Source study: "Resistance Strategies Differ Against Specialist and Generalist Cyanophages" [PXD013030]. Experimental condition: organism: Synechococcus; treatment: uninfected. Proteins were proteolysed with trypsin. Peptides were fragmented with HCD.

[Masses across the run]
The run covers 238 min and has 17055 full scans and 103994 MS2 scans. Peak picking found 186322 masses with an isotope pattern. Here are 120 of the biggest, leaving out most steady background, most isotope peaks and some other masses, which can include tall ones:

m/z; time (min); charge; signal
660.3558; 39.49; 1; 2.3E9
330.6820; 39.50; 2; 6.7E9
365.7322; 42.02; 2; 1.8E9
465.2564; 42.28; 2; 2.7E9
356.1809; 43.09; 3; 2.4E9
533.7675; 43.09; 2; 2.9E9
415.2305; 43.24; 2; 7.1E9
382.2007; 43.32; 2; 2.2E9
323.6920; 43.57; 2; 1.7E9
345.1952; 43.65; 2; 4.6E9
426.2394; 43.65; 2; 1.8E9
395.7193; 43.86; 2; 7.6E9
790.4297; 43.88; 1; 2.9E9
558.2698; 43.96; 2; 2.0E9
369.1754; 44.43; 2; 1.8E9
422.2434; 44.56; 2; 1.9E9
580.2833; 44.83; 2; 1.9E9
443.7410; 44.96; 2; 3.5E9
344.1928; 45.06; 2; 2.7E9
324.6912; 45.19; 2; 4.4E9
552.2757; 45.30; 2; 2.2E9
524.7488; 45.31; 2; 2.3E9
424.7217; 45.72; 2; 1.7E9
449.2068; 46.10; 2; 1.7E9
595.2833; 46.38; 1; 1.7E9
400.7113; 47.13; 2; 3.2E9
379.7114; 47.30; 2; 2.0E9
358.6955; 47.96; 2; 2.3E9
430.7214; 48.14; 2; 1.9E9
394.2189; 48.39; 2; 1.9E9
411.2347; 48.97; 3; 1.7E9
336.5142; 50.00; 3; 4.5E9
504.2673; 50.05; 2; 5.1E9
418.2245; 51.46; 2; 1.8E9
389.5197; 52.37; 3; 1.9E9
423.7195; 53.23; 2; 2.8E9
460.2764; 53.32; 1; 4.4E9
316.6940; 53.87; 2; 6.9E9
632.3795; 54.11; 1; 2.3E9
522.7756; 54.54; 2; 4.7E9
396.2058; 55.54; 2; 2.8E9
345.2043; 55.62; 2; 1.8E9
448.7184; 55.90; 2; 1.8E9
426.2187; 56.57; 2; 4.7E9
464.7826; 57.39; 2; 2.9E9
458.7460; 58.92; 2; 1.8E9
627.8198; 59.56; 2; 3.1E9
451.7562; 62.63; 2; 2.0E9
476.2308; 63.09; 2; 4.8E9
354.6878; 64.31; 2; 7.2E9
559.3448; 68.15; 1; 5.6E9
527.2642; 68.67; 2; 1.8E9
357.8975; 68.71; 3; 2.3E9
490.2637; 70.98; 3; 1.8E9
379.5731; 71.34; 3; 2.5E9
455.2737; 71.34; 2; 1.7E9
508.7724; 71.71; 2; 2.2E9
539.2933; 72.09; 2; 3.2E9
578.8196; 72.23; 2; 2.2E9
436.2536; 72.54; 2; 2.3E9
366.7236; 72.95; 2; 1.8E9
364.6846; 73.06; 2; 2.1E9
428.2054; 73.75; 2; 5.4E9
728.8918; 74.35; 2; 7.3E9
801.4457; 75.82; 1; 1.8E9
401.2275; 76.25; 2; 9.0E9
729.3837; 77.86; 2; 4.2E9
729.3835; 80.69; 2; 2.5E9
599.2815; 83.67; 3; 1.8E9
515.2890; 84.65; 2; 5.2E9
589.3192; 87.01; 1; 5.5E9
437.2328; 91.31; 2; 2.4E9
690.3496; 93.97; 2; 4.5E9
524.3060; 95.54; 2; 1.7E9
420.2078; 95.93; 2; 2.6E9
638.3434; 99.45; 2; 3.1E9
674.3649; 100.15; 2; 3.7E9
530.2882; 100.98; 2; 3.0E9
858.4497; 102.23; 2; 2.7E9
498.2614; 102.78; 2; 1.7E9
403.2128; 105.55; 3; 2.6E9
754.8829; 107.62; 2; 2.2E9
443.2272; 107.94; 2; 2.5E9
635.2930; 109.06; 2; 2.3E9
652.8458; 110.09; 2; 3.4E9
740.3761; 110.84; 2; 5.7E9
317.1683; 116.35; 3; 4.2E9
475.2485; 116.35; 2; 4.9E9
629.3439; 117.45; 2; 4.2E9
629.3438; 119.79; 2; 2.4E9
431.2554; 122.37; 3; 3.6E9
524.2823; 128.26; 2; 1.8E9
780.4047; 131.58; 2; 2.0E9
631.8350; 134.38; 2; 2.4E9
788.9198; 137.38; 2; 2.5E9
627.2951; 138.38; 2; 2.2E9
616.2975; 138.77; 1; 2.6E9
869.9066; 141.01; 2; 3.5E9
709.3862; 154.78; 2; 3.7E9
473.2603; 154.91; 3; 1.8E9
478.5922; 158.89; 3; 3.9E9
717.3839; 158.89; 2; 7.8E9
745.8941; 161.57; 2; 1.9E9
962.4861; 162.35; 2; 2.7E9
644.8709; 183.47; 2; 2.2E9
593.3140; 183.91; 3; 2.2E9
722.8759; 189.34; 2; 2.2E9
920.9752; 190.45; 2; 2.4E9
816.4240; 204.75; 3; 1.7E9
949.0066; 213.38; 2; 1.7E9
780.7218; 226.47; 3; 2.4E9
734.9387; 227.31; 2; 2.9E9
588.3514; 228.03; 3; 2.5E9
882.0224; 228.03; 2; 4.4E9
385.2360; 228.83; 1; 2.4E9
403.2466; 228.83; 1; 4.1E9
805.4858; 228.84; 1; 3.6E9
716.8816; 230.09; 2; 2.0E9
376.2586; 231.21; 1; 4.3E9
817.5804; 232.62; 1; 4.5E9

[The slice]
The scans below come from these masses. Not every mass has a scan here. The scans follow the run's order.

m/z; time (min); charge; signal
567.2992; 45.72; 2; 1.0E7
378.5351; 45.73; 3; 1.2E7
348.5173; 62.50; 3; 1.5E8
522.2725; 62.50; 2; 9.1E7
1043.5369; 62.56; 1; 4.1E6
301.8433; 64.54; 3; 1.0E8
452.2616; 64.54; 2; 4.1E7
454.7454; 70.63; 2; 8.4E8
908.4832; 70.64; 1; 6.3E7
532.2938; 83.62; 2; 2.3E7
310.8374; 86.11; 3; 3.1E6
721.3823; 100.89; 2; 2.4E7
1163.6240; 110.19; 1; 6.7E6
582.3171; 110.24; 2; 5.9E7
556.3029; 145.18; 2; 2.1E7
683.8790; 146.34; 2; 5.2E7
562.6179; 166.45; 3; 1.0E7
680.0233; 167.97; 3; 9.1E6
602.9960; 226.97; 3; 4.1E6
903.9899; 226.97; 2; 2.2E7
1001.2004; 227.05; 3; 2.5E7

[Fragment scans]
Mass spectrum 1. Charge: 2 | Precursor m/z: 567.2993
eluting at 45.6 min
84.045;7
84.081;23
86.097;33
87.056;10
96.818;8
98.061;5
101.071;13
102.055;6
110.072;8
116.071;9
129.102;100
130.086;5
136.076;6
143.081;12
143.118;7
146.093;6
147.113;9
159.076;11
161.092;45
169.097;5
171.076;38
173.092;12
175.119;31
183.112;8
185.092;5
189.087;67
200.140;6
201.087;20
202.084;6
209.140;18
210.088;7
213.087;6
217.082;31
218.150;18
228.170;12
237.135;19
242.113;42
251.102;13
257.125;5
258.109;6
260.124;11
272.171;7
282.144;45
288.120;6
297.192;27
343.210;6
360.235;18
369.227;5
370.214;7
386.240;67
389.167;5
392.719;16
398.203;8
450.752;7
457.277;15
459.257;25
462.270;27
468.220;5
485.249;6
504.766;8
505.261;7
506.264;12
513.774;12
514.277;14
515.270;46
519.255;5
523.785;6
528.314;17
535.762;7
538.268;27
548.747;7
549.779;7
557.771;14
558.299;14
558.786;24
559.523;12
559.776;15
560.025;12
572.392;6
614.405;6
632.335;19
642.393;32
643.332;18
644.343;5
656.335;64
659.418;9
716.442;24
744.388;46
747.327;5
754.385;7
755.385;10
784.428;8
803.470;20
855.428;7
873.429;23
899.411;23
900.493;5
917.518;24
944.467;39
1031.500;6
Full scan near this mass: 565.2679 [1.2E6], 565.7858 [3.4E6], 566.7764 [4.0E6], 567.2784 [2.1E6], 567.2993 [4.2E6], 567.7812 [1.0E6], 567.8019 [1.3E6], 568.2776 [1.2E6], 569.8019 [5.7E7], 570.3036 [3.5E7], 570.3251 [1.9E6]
Interpretation: SENSGSLVGKR (near certain)
Ion assignments:
- a(2), 189.087
- y(10)-NH3^2, 515.270
- Imm-L/I, 86.097
- y(6)-NH3, 642.393
- y(1), 175.119
- b(2), 217.082
- y(9)^2, 459.257
- prec-NH3^2, 558.786
- y(9), 917.518
- y(7), 716.442
- Imm-K-NH3, 84.081
- y(8), 803.470
- y(3), 360.235
- prec-H2O^2, 558.299
- Imm-N, 87.056
- y(6), 659.418
- Imm-E-H2O, 84.045
- y(9)-NH3^2, 450.752
- y(3)-NH3, 343.210
- Imm-E, 102.055
- y(10)^2, 523.785
- y(5), 572.392
- y(9)-NH3, 900.493

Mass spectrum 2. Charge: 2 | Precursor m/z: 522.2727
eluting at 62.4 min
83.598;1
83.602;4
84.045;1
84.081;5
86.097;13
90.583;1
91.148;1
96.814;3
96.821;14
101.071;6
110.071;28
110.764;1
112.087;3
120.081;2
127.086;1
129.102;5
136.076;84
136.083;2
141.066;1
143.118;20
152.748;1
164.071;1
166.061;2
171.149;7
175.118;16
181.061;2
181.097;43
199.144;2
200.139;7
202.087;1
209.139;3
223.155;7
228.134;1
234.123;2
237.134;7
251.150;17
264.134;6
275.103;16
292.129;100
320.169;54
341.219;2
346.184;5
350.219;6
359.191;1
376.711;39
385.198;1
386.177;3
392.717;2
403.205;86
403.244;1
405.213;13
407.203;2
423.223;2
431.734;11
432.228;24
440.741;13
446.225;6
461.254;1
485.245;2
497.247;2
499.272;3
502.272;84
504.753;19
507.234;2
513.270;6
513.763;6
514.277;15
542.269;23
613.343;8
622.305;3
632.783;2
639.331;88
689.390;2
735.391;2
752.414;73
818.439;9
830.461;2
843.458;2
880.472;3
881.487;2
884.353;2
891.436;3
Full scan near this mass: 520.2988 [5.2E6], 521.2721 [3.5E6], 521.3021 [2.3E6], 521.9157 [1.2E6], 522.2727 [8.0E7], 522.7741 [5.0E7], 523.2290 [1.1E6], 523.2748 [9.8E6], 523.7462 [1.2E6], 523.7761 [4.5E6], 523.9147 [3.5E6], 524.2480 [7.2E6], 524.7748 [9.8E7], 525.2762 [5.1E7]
Interpretation: YQLHVGGNR (near certain)
Ion assignments:
- b(2), 292.129
- y(6), 639.331
- y(4), 403.205
- y(5), 502.272
- Imm-Y, 136.076
- y(7), 752.414
- y(6)^2, 320.169
- y(7)^2, 376.711
- Imm-H, 110.071
- y(8)-NH3^2, 432.228
- b(4), 542.269
- int LH, 251.150
- y(1), 175.118
- b(2)-NH3, 275.103
- a(4), 514.277
- b(3), 405.213
- y(8)^2, 440.741
- Imm-L/I, 86.097
- int LH-CO, 223.155
- int HV, 237.134
- prec-NH3^2, 513.763
- Imm-Q, 101.071
- int LHV, 350.219
- prec-H2O^2, 513.270
- a(2), 264.134
- y(3), 346.184
- Imm-R-NH3, 112.087
- y(6)-NH3, 622.305
- int HV-CO, 209.139
- y(8), 880.472
- y(4)-NH3, 386.177
- y(5)-NH3, 485.245
- y(7)-NH3, 735.391
- Imm-Q-NH3, 84.045

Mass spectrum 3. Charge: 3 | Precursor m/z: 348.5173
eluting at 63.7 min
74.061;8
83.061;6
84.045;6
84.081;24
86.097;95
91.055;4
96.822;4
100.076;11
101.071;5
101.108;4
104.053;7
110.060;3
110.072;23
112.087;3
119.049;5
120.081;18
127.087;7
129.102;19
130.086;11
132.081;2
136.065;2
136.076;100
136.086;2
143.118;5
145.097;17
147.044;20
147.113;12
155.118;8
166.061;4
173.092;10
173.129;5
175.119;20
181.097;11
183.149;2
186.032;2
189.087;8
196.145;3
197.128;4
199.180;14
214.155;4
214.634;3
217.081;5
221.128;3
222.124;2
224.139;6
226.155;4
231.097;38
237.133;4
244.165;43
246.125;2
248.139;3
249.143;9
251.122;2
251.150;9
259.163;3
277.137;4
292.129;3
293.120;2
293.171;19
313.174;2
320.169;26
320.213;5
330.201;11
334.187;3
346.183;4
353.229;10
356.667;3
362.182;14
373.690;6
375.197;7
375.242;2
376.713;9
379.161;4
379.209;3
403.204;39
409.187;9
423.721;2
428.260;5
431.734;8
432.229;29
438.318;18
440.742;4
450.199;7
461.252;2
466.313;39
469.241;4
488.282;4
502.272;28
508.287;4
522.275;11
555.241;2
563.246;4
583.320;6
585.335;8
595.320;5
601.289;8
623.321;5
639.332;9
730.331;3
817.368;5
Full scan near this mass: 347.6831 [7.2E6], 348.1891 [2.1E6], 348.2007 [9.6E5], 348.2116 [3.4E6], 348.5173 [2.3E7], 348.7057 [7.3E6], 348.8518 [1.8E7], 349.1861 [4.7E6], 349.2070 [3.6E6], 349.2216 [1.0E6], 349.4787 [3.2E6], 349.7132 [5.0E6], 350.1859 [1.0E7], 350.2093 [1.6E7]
Same neutral mass as scan 2, at another charge. Shared peaks include scan 2's y(1), y(3), y(4), y(5), y(6), y(6)^2, y(7)^2 and y(8)^2.
Interpretation: YQLHVGGNR (near certain)
Ion assignments:
- Imm-Y, 136.076
- Imm-L/I, 86.097
- y(4), 403.204
- y(8)-NH3^2, 432.229
- y(5), 502.272
- y(6)^2, 320.169
- Imm-H, 110.072
- y(1), 175.119
- prec^2, 522.275
- y(6), 639.332
- y(7)^2, 376.713
- Imm-Q-NH3, 84.045
- Imm-Q, 101.071
- y(8)^2, 440.742
- y(3), 346.183
- int QLH, 379.209
- Imm-R-NH3, 112.087
- b(2), 292.129

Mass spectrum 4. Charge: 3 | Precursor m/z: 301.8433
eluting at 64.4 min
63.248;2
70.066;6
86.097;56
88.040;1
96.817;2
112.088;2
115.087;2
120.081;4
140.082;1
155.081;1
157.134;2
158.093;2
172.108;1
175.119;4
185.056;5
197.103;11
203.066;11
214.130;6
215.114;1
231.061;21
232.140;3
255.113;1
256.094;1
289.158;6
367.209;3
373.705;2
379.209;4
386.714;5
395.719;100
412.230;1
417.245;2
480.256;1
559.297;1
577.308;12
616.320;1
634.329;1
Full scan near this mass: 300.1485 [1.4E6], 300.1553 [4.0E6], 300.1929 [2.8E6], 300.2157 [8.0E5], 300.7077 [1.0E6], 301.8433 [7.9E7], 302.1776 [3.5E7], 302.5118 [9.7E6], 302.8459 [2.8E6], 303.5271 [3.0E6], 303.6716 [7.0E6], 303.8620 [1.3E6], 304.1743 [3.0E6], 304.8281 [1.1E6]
Interpretation: LGRPTFGR (near certain)
Ion assignments:
- y(7)^2, 395.719
- Imm-L/I, 86.097
- y(5), 577.308
- y(2)-H2O, 214.130
- y(5)^2, 289.158
- Imm-P, 70.066
- y(7)-H2O^2, 386.714
- y(3), 379.209
- y(1), 175.119
- Imm-F, 120.081
- y(2), 232.140
- y(6)^2, 367.209
- Imm-R-NH3, 112.088
- y(1)-NH3, 158.093
- y(5)-H2O, 559.297
- y(4), 480.256
- y(2)-NH3, 215.114
- int GRPT, 412.230

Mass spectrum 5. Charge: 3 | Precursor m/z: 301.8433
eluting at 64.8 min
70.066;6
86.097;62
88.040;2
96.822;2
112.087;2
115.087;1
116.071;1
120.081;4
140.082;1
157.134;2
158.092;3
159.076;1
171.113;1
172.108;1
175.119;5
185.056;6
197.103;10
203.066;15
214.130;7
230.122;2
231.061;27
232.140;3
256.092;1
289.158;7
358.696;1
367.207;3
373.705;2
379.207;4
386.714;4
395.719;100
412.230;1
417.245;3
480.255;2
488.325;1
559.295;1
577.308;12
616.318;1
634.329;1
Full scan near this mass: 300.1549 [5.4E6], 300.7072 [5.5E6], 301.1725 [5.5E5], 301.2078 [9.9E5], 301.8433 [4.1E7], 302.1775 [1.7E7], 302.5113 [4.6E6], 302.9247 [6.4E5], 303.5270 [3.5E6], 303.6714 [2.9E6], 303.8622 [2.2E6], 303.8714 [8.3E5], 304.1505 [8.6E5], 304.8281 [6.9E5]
Same precursor as scan 4 and at about the same time. The peaks in common include that scan's y(1), y(2), y(3), y(4), y(5), y(5)^2, y(6)^2 and y(7)^2.
Interpretation: LGRPTFGR (near certain)
Ion assignments:
- y(7)^2, 395.719
- Imm-L/I, 86.097
- y(5), 577.308
- y(5)^2, 289.158
- y(2)-H2O, 214.130
- Imm-P, 70.066
- y(1), 175.119
- y(7)-H2O^2, 386.714
- y(3), 379.207
- Imm-F, 120.081
- y(2), 232.140
- y(6)^2, 367.207
- y(1)-NH3, 158.092
- Imm-R-NH3, 112.087
- y(4), 480.255
- y(5)-H2O, 559.295
- y(6)-NH3^2, 358.696
- b(2), 171.113
- int GRPT, 412.230

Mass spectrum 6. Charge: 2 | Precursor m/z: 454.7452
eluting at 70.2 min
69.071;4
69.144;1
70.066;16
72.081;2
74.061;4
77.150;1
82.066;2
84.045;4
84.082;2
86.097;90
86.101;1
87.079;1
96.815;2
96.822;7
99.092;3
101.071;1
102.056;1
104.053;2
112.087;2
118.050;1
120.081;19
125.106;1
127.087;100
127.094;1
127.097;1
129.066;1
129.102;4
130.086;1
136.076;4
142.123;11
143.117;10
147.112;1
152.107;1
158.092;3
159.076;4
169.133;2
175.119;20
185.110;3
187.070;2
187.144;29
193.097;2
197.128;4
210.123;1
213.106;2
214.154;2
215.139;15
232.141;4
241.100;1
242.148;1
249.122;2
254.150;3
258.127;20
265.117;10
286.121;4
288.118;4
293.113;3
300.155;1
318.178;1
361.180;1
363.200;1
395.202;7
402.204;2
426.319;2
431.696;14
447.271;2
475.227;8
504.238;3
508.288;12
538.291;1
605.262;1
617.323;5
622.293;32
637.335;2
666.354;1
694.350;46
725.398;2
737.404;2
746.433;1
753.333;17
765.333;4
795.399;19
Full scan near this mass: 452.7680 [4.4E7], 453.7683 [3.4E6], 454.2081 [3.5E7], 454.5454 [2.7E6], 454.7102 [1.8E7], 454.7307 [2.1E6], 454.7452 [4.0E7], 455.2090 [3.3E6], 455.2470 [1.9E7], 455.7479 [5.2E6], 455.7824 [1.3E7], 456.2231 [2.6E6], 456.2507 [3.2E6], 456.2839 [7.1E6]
Interpretation: ITGELYGR (near certain)
Ion assignments:
- Imm-L/I, 86.097
- y(6), 694.350
- a(2), 187.144
- y(1), 175.119
- y(7), 795.399
- b(2), 215.139
- y(4), 508.288
- y(3), 395.202
- int TGE, 288.118
- Imm-T, 74.061
- int TG, 159.076
- b(2)-H2O, 197.128
- Imm-E-H2O, 84.045
- y(2), 232.141
- Imm-Y, 136.076
- y(1)-NH3, 158.092
- b(3)-H2O, 254.150
- Imm-R-NH3, 112.087
- y(5), 637.335
- int GE, 187.070
- int GEL, 300.155
- Imm-E, 102.056

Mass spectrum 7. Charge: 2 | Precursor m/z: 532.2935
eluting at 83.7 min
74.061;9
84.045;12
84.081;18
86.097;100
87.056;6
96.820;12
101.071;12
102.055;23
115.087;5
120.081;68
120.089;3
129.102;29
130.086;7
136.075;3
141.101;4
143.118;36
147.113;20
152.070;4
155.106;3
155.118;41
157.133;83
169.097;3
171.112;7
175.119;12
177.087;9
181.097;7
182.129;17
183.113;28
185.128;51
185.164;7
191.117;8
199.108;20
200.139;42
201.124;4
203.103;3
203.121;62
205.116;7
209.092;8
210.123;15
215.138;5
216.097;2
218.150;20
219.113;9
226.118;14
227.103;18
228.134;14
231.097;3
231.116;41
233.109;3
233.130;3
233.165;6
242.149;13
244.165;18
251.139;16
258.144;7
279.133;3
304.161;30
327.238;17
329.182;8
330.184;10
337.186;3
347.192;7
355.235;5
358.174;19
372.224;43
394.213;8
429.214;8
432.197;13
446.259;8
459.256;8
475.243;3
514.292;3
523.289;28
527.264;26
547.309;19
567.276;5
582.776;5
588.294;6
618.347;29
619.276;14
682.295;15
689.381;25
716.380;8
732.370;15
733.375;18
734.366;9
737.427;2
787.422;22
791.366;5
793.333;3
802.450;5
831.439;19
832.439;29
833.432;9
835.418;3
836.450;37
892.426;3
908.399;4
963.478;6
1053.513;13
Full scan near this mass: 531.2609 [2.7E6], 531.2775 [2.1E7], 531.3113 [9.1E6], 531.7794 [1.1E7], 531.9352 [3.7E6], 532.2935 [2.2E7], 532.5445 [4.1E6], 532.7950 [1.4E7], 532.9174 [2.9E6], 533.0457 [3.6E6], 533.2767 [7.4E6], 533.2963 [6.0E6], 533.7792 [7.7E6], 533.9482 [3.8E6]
Interpretation: QVFAATVEAK (near certain)
Ion assignments:
- Imm-F, 120.081
- a(2), 200.139
- y(8), 836.450
- y(6), 618.347
- y(1)-H2O, 129.102
- prec-H2O^2, 523.289
- y(7), 689.381
- Imm-E, 102.055
- y(1), 147.113
- y(2), 218.150
- b(3)-NH3, 358.174
- y(5), 547.309
- Imm-K-NH3, 84.081
- b(2)-H2O, 210.123
- b(2), 228.134
- Imm-E-H2O, 84.045
- a(1), 101.071
- Imm-T, 74.061
- b(4)-NH3, 429.214
- y(9)-H2O^2, 459.256
- y(3)-H2O, 329.182
- y(4), 446.259
- y(1)-NH3, 130.086
- y(3), 347.192
- y(2)-NH3, 201.124

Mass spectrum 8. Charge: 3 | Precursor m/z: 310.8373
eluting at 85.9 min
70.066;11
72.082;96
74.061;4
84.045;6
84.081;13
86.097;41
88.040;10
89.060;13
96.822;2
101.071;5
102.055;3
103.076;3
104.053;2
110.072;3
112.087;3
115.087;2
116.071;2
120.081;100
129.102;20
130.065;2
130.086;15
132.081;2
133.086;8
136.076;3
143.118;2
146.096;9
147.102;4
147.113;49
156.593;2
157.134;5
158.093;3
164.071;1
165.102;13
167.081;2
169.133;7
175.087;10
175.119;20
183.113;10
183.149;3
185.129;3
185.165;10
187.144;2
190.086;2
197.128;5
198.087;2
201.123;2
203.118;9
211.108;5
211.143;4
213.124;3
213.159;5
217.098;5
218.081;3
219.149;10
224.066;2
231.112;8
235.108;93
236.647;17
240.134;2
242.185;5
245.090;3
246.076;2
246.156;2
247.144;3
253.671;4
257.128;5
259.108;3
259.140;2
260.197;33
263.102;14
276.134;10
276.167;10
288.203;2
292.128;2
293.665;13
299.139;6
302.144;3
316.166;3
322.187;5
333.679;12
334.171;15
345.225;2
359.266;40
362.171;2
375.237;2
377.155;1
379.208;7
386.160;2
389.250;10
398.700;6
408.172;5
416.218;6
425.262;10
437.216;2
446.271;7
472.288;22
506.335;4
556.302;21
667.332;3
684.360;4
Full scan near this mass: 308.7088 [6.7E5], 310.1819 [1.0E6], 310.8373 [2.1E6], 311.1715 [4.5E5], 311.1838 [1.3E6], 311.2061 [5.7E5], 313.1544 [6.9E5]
Interpretation: VFQMLHR (very likely)
Ion assignments:
- Imm-F, 120.081
- Imm-V, 72.082
- Imm-L/I, 86.097
- y(4), 556.302
- y(1), 175.119
- y(5)-NH3^2, 334.171
- y(3), 425.262
- a(2), 219.149
- y(6)^2, 416.218
- Imm-Q-NH3, 84.045
- Imm-Q, 101.071
- y(5), 684.360
- y(5)-NH3, 667.332
- b(2), 247.144
- Imm-H, 110.072
- y(1)-NH3, 158.093
- Imm-R-NH3, 112.087
- y(2)^2, 156.593
- Imm-M, 104.053

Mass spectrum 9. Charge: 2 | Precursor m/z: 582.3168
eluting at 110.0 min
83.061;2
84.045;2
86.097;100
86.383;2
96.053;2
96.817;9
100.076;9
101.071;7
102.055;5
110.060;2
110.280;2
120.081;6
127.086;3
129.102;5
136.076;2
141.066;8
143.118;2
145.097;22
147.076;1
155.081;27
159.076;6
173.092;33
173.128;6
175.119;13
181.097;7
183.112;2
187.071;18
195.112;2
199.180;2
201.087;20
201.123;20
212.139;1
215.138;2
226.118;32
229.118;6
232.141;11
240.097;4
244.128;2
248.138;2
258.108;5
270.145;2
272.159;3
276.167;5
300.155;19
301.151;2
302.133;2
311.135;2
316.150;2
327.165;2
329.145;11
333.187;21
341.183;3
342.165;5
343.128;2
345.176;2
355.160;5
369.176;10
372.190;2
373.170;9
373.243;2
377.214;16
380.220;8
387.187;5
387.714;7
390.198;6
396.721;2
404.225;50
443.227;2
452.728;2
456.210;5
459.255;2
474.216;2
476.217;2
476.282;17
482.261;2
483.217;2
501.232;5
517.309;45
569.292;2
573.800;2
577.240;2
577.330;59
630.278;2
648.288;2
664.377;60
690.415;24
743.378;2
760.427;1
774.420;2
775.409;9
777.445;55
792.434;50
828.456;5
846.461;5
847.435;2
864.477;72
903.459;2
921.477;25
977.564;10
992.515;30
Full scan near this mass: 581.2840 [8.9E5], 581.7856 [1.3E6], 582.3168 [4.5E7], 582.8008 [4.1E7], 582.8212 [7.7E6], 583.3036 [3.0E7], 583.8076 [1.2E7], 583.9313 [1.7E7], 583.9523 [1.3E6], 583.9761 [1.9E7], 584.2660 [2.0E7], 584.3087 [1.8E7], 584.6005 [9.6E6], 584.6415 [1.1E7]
Interpretation: ADLSSLTVTTR (near certain)
Ion assignments:
- Imm-L/I, 86.097
- y(8), 864.477
- y(5), 577.330
- y(7), 777.445
- y(6), 690.415
- int LS, 201.123
- b(3), 300.155
- b(2), 187.071
- y(4), 476.282
- y(3), 377.214
- y(1), 175.119
- y(9), 977.564
- b(4)-H2O, 369.176
- y(7)-H2O^2, 380.220
- a(2), 159.076
- int DL, 229.118
- int LS-CO, 173.128
- b(5)-H2O, 456.210
- y(2), 276.167
- b(4), 387.187
- y(8)-H2O, 846.461
- a(3), 272.159
- int DLS, 316.150
- b(5), 474.216
- int LT, 215.138
- prec-NH3^2, 573.800
- int LS-H2O, 183.112
- y(4)-NH3, 459.255
- b(6)-H2O, 569.292
- y(7)-NH3, 760.427
Further peaks fit a co-eluting peptide: ATAEQFLATGR, 2+, precursor 582.80. Ions: b(2) 173.092, y(2) 232.141, b(3) 244.128, y(3) 333.187, b(4) 373.170, y(4) 404.225, b(5) 501.232, y(5) 517.309, y(6) 664.377, y(7) 792.434, y(8) 921.477, y(9) 992.515

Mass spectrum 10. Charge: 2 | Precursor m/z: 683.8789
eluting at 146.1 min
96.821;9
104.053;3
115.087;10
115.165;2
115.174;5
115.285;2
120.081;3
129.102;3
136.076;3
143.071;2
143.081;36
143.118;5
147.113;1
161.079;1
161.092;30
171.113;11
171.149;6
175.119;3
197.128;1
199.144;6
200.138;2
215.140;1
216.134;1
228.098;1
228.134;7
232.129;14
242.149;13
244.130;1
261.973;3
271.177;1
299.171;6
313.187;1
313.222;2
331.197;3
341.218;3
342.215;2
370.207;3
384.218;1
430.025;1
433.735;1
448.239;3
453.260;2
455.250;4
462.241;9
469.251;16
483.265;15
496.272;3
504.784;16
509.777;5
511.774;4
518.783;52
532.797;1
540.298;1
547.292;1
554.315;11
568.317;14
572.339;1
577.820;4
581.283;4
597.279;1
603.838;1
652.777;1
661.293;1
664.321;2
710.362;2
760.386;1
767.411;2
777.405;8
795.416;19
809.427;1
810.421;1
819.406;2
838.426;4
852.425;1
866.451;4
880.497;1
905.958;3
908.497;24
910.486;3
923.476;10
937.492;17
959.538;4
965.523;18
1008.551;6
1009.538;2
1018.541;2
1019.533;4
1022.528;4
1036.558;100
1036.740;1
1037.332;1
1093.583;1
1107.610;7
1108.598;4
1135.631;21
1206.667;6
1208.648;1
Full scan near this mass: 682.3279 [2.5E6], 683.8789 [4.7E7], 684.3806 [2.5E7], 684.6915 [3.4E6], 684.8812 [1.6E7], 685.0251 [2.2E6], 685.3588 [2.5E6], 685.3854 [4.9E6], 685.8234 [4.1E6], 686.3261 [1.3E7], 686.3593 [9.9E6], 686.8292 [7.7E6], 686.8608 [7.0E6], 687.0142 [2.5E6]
Interpretation: VVMNHTIIGAVAAA (near certain)
Ion assignments:
- b(10), 1036.558
- b(10)^2, 518.783
- y(2)-H2O, 143.081
- y(2), 161.092
- b(8), 908.497
- b(11), 1135.631
- b(7), 795.416
- b(9), 965.523
- b(9)^2, 483.265
- b(11)^2, 568.317
- y(3), 232.129
- int IGA, 242.149
- int IG, 171.113
- b(7)-H2O, 777.405
- int GAV, 228.134
- b(12), 1206.667
- b(2), 199.144
- a(2), 171.149
- int GAVA, 299.171
- b(10)-H2O^2, 509.777
- int IG-CO, 143.118
- b(10)-NH3, 1019.533
- b(5), 581.283
- Imm-M, 104.053
- int IGAV, 341.218
- y(4), 331.197
- b(6)-H2O, 664.321
- b(10)-H2O, 1018.541
- y(10)-H2O^2, 453.260
- b(12)^2, 603.838
- int TI, 215.140
- int TI-H2O, 197.128
- y(7), 572.339
- y(4)-H2O, 313.187

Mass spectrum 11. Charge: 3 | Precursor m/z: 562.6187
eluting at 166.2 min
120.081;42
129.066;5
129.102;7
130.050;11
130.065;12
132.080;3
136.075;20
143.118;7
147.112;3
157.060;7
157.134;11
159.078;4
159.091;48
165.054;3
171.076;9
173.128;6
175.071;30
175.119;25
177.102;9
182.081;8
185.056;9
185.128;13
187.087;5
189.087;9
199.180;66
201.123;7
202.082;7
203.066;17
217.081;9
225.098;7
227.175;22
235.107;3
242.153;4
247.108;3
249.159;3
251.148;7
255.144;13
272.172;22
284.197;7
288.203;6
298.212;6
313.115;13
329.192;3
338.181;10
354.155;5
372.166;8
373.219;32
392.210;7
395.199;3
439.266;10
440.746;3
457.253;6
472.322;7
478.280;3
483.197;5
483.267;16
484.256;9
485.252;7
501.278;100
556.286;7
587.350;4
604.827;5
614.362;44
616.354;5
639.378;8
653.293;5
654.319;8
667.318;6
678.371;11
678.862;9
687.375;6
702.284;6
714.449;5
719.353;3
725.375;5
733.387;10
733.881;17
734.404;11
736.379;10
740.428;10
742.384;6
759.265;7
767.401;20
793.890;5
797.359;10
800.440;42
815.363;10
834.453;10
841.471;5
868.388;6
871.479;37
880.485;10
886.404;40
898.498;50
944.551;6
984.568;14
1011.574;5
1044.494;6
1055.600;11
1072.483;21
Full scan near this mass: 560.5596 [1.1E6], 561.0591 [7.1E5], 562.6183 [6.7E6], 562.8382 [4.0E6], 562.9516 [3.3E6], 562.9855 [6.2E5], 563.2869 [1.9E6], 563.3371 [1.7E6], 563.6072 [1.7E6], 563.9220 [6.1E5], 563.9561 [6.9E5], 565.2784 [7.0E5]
Interpretation: DSQFSHLAWIQTPR (near certain)
Ion assignments:
- y(4), 501.278
- Imm-W, 159.091
- y(5), 614.362
- y(6), 800.440
- Imm-F, 120.081
- b(8), 886.404
- y(7), 871.479
- y(3), 373.219
- a(2), 175.071
- y(1), 175.119
- y(2), 272.172
- b(9), 1072.483
- b(2), 203.066
- y(12)-NH3^2, 733.881
- y(4)-H2O, 483.267
- y(8), 984.568
- int LA, 185.128
- b(3)-H2O, 313.115
- y(2)-NH3, 255.144
- int LA-CO, 157.134
- b(7), 815.363
- y(12)-H2O^2, 733.387
- b(7)-H2O, 797.359
- int SHL, 338.181
- b(2)-H2O, 185.056
- y(4)-NH3, 484.256
- int FSH, 372.166
- int SH, 225.098
- y(6)-NH3^2, 392.210
- int HL, 251.148
- int FSHL, 485.252
- b(6), 702.284
- a(9), 1044.494
- b(8)-H2O, 868.388
- y(10)^2, 604.827
- int FSH-H2O, 354.155
- int FS, 235.107

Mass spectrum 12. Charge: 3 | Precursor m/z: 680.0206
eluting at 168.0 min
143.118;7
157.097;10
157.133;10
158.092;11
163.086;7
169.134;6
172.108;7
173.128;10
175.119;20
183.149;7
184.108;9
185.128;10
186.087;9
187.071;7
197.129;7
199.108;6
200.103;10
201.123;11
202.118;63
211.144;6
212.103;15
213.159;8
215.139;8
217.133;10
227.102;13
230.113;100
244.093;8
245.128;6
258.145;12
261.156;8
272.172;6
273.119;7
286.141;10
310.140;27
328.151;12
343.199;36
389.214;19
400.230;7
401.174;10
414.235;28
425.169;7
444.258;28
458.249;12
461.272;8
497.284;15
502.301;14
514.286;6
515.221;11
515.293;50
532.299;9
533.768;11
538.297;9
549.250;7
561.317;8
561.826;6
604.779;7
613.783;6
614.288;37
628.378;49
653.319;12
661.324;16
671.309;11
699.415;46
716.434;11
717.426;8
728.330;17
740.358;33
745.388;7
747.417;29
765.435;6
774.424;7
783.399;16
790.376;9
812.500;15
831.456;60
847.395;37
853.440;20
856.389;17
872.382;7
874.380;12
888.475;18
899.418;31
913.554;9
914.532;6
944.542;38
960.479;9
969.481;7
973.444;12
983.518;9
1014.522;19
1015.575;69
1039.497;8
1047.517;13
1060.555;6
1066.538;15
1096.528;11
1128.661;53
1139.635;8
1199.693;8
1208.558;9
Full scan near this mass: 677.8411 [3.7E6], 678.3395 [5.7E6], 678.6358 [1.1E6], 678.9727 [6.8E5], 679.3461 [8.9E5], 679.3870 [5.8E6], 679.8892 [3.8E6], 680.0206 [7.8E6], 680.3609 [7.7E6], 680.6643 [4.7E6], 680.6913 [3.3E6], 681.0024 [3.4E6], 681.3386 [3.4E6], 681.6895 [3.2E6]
Interpretation: ITHGPLQPFSIGEEIM[Oxidation]PR (very likely)
Ion assignments:
- y(7), 847.395
- b(7), 747.417
- y(1), 175.119
- y(7)-CH4SO, 783.399
- y(5), 661.324
- y(9), 1047.517
- y(1)-NH3, 158.092
- y(8), 960.479
- y(6), 790.376
- y(4), 532.299
- y(9)-CH4SO, 983.518
- b(2), 215.139
- b(2)-H2O, 197.129
- y(2), 272.172
- b(10)-H2O, 1060.555

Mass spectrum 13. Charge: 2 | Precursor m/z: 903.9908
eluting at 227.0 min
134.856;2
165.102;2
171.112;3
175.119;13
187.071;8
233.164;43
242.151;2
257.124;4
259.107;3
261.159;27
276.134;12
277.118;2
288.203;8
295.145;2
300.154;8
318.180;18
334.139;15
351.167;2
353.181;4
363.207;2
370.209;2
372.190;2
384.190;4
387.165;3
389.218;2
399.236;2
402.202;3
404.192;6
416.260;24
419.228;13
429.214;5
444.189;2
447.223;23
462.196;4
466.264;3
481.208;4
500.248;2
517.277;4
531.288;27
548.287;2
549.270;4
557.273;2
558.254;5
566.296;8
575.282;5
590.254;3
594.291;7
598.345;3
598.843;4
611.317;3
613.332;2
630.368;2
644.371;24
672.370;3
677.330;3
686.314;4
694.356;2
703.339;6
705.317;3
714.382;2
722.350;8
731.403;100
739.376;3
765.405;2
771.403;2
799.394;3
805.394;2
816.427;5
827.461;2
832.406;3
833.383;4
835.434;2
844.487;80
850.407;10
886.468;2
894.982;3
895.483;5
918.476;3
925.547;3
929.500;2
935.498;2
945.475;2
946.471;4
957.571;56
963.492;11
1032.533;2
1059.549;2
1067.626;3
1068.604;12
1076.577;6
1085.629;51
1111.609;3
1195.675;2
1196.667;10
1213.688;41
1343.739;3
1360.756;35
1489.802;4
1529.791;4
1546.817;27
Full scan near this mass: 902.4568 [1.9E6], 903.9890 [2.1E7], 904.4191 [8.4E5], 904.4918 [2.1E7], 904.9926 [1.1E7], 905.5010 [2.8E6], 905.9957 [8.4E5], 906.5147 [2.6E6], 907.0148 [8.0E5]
Interpretation: FLGEFQQLLSLDQLR (near certain)
Ion assignments:
- y(6), 731.403
- y(7), 844.487
- y(8), 957.571
- y(9), 1085.629
- a(2), 233.164
- y(10), 1213.688
- y(11), 1360.756
- b(2), 261.159
- y(4), 531.288
- y(13), 1546.817
- y(5), 644.371
- y(3), 416.260
- b(4), 447.223
- b(3), 318.180
- int GEF, 334.139
- y(1), 175.119
- a(4), 419.228
- int FQ, 276.134
- y(9)-NH3, 1068.604
- b(8), 963.492
- b(7), 850.407
- y(10)-NH3, 1196.667
- y(2), 288.203
- int LGE, 300.154
- a(5), 566.296
- b(6), 722.350
- int GE, 187.071
- b(5), 594.291
- int FQQ, 404.192
- b(9), 1076.577
- prec-NH3^2, 895.483
- b(4)-H2O, 429.214
- b(8)-NH3, 946.471
- b(7)-NH3, 833.383
- int GEFQ, 462.196
- y(12), 1489.802
- y(10)-H2O^2 13C, 598.843
- y(13)-NH3, 1529.791
- int QQ, 257.124
- int FQQL, 517.277
- y(9)-H2O, 1067.626
- y(10)-H2O^2, 598.345
- y(11)-NH3, 1343.739
- b(6)-NH3, 705.317
- prec-H2O^2, 894.982
- y(11)-NH3^2, 672.370
- int EF-H2O, 259.107
- int LG, 171.112
- b(8)-H2O, 945.475
- a(8), 935.498
- y(6)-NH3, 714.382
- a(6), 694.356
- y(10)-H2O, 1195.675
- y(3)-NH3, 399.236
- int EF, 277.118
- y(13)-NH3^2, 765.405
- b(9)-NH3, 1059.549
- int QQL, 370.209
- int QL, 242.151
- y(7)-NH3, 827.461

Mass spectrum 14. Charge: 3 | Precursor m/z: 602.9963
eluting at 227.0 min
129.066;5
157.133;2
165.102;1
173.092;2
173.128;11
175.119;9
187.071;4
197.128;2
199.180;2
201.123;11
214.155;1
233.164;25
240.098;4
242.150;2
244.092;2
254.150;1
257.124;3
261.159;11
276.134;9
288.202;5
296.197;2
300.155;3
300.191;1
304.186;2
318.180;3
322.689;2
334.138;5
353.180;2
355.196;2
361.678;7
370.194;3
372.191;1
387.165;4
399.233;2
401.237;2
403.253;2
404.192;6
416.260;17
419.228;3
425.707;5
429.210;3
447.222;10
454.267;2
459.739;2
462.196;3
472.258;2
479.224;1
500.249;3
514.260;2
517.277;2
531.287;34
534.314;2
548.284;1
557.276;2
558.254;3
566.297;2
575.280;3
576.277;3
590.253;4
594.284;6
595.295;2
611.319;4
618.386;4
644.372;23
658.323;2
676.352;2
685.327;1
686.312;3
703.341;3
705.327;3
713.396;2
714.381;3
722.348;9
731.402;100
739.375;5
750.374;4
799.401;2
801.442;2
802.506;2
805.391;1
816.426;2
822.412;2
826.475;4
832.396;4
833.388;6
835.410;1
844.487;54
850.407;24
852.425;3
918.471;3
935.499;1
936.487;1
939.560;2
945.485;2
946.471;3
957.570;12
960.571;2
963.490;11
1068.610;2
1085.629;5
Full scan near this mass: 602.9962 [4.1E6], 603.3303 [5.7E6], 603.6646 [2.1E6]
Same neutral mass as scan 13, at another charge and at about the same time. Recurring here: scan 13's y(2), y(3), y(4), y(5), y(6), y(7), y(8) and y(9).
Interpretation: FLGEFQQLLSLDQLR (near certain)
Ion assignments:
- y(6), 731.402
- y(7), 844.487
- y(4), 531.287
- a(2), 233.164
- b(7), 850.407
- y(5), 644.372
- y(3), 416.260
- y(8), 957.570
- int LS-CO, 173.128
- int LS, 201.123
- b(2), 261.159
- b(8), 963.490
- b(4), 447.222
- b(6), 722.348
- y(1), 175.119
- int FQ, 276.134
- int FQQ, 404.192
- b(7)-NH3, 833.388
- y(9), 1085.629
- y(2), 288.202
- int GEF, 334.138
- y(7)-H2O, 826.475
- b(7)-H2O, 832.396
- int GE, 187.071
- int QQ, 257.124
- int GEFQ, 462.196
- b(8)-NH3, 946.471
- b(4)-H2O, 429.210
- b(6)-NH3, 705.327
- b(3), 318.180
- int LGE, 300.155
- b(5)-H2O, 576.277
- y(6)-NH3, 714.381
- a(4), 419.228
- y(6)-H2O, 713.396
- y(3)-NH3, 399.233
- b(8)-H2O, 945.485
- y(9)-H2O^2, 534.314
- y(8)-H2O, 939.560
- y(9)-NH3, 1068.610
- int QL, 242.150
- y(4)-NH3, 514.260
- int FQQL, 517.277
- a(7), 822.412
- int DQ, 244.092
- y(5)^2, 322.689
- int QL-CO, 214.155
- a(8), 935.499

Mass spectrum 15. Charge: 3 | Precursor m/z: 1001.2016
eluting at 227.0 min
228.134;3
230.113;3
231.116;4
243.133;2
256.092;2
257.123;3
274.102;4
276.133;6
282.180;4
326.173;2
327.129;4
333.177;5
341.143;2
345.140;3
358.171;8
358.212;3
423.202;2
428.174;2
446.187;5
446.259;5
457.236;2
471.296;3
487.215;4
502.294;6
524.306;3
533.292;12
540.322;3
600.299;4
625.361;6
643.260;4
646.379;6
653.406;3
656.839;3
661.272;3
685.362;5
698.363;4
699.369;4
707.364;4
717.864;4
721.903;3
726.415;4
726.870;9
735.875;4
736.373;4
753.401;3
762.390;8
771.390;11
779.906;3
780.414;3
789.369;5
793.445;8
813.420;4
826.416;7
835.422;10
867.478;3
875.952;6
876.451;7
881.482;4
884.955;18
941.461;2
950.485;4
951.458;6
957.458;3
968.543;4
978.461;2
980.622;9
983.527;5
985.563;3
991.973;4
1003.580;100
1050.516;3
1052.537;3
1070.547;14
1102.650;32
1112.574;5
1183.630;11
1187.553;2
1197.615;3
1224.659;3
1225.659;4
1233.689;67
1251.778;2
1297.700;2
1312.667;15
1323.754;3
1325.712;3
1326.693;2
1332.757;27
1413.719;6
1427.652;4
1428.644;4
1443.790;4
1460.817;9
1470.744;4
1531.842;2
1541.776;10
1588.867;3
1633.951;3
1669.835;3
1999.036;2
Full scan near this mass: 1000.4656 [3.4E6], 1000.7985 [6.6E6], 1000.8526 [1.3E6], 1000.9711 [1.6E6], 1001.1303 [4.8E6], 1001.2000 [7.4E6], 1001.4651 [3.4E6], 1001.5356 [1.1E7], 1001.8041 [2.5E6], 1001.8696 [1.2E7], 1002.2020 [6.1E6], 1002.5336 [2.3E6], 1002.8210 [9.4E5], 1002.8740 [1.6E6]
Interpretation: GDTATGGTKPAILETGAQVMVPLFLSIGEK (near certain)
Ion assignments:
- y(9), 1003.580
- y(11), 1233.689
- y(10), 1102.650
- y(12), 1332.757
- b(19)^2, 884.955
- b(14), 1312.667
- b(12), 1070.547
- y(5), 533.292
- b(13), 1183.630
- b(17)^2, 771.390
- b(18)^2, 835.422
- b(17), 1541.776
- y(13), 1460.817
- b(16)-H2O^2, 726.870
- b(17)-H2O^2, 762.390
- int TGAQ, 358.171
- y(7), 793.445
- b(19)-NH3^2, 876.451
- b(18)-H2O^2, 826.416
- b(19)-H2O^2, 875.952
- b(15), 1413.719
- y(9)^2, 502.294
- y(6), 646.379
- y(3), 333.177
- b(9), 789.369
- b(5), 446.187
- y(4), 446.259
- b(16)^2 13C, 736.373
- b(16)^2, 735.875
- b(15)^2, 707.364
- b(8)-H2O, 643.260
- int PAI, 282.180
- int VM, 231.116
- b(3), 274.102
- b(15)-H2O^2, 698.363
- b(20)^2, 950.485
- y(13)-NH3, 1443.790
- b(4)-H2O, 327.129
- b(16), 1470.744
- int GAQ, 257.123
- y(15), 1588.867
- int PLFL, 471.296
- y(13)-H2O^2, 721.903
- b(14)^2, 656.839
- int ATG, 230.113
- int QV, 228.134
- int PLF, 358.212
- b(18), 1669.835
- int PAILE, 524.306
- b(11), 957.458
- y(9)-H2O, 985.563
- b(12)-H2O, 1052.537
- b(8), 661.272
- b(4), 345.140
- b(27)-NH3^2, 1326.693
- int LE, 243.133
- y(14), 1531.842
- b(5)-H2O, 428.174
- b(3)-H2O, 256.092

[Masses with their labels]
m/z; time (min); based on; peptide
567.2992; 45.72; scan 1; SENSGSLVGKR
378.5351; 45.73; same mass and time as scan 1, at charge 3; SENSGSLVGKR
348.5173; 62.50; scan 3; YQLHVGGNR
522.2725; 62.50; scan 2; YQLHVGGNR
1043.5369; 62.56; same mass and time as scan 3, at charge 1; YQLHVGGNR
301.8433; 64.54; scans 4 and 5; LGRPTFGR
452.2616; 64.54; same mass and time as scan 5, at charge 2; LGRPTFGR
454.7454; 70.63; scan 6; ITGELYGR
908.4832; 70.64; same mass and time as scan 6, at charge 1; ITGELYGR
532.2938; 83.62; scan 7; QVFAATVEAK
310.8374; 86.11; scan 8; VFQMLHR
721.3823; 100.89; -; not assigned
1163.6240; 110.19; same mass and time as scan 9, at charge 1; ADLSSLTVTTR
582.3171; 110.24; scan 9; ADLSSLTVTTR
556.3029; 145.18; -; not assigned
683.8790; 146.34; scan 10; VVMNHTIIGAVAAA
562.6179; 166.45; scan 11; DSQFSHLAWIQTPR
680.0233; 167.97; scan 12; ITHGPLQPFSIGEEIM[Oxidation]PR
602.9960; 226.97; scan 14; FLGEFQQLLSLDQLR
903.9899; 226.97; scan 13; FLGEFQQLLSLDQLR
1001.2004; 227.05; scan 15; GDTATGGTKPAILETGAQVMVPLFLSIGEK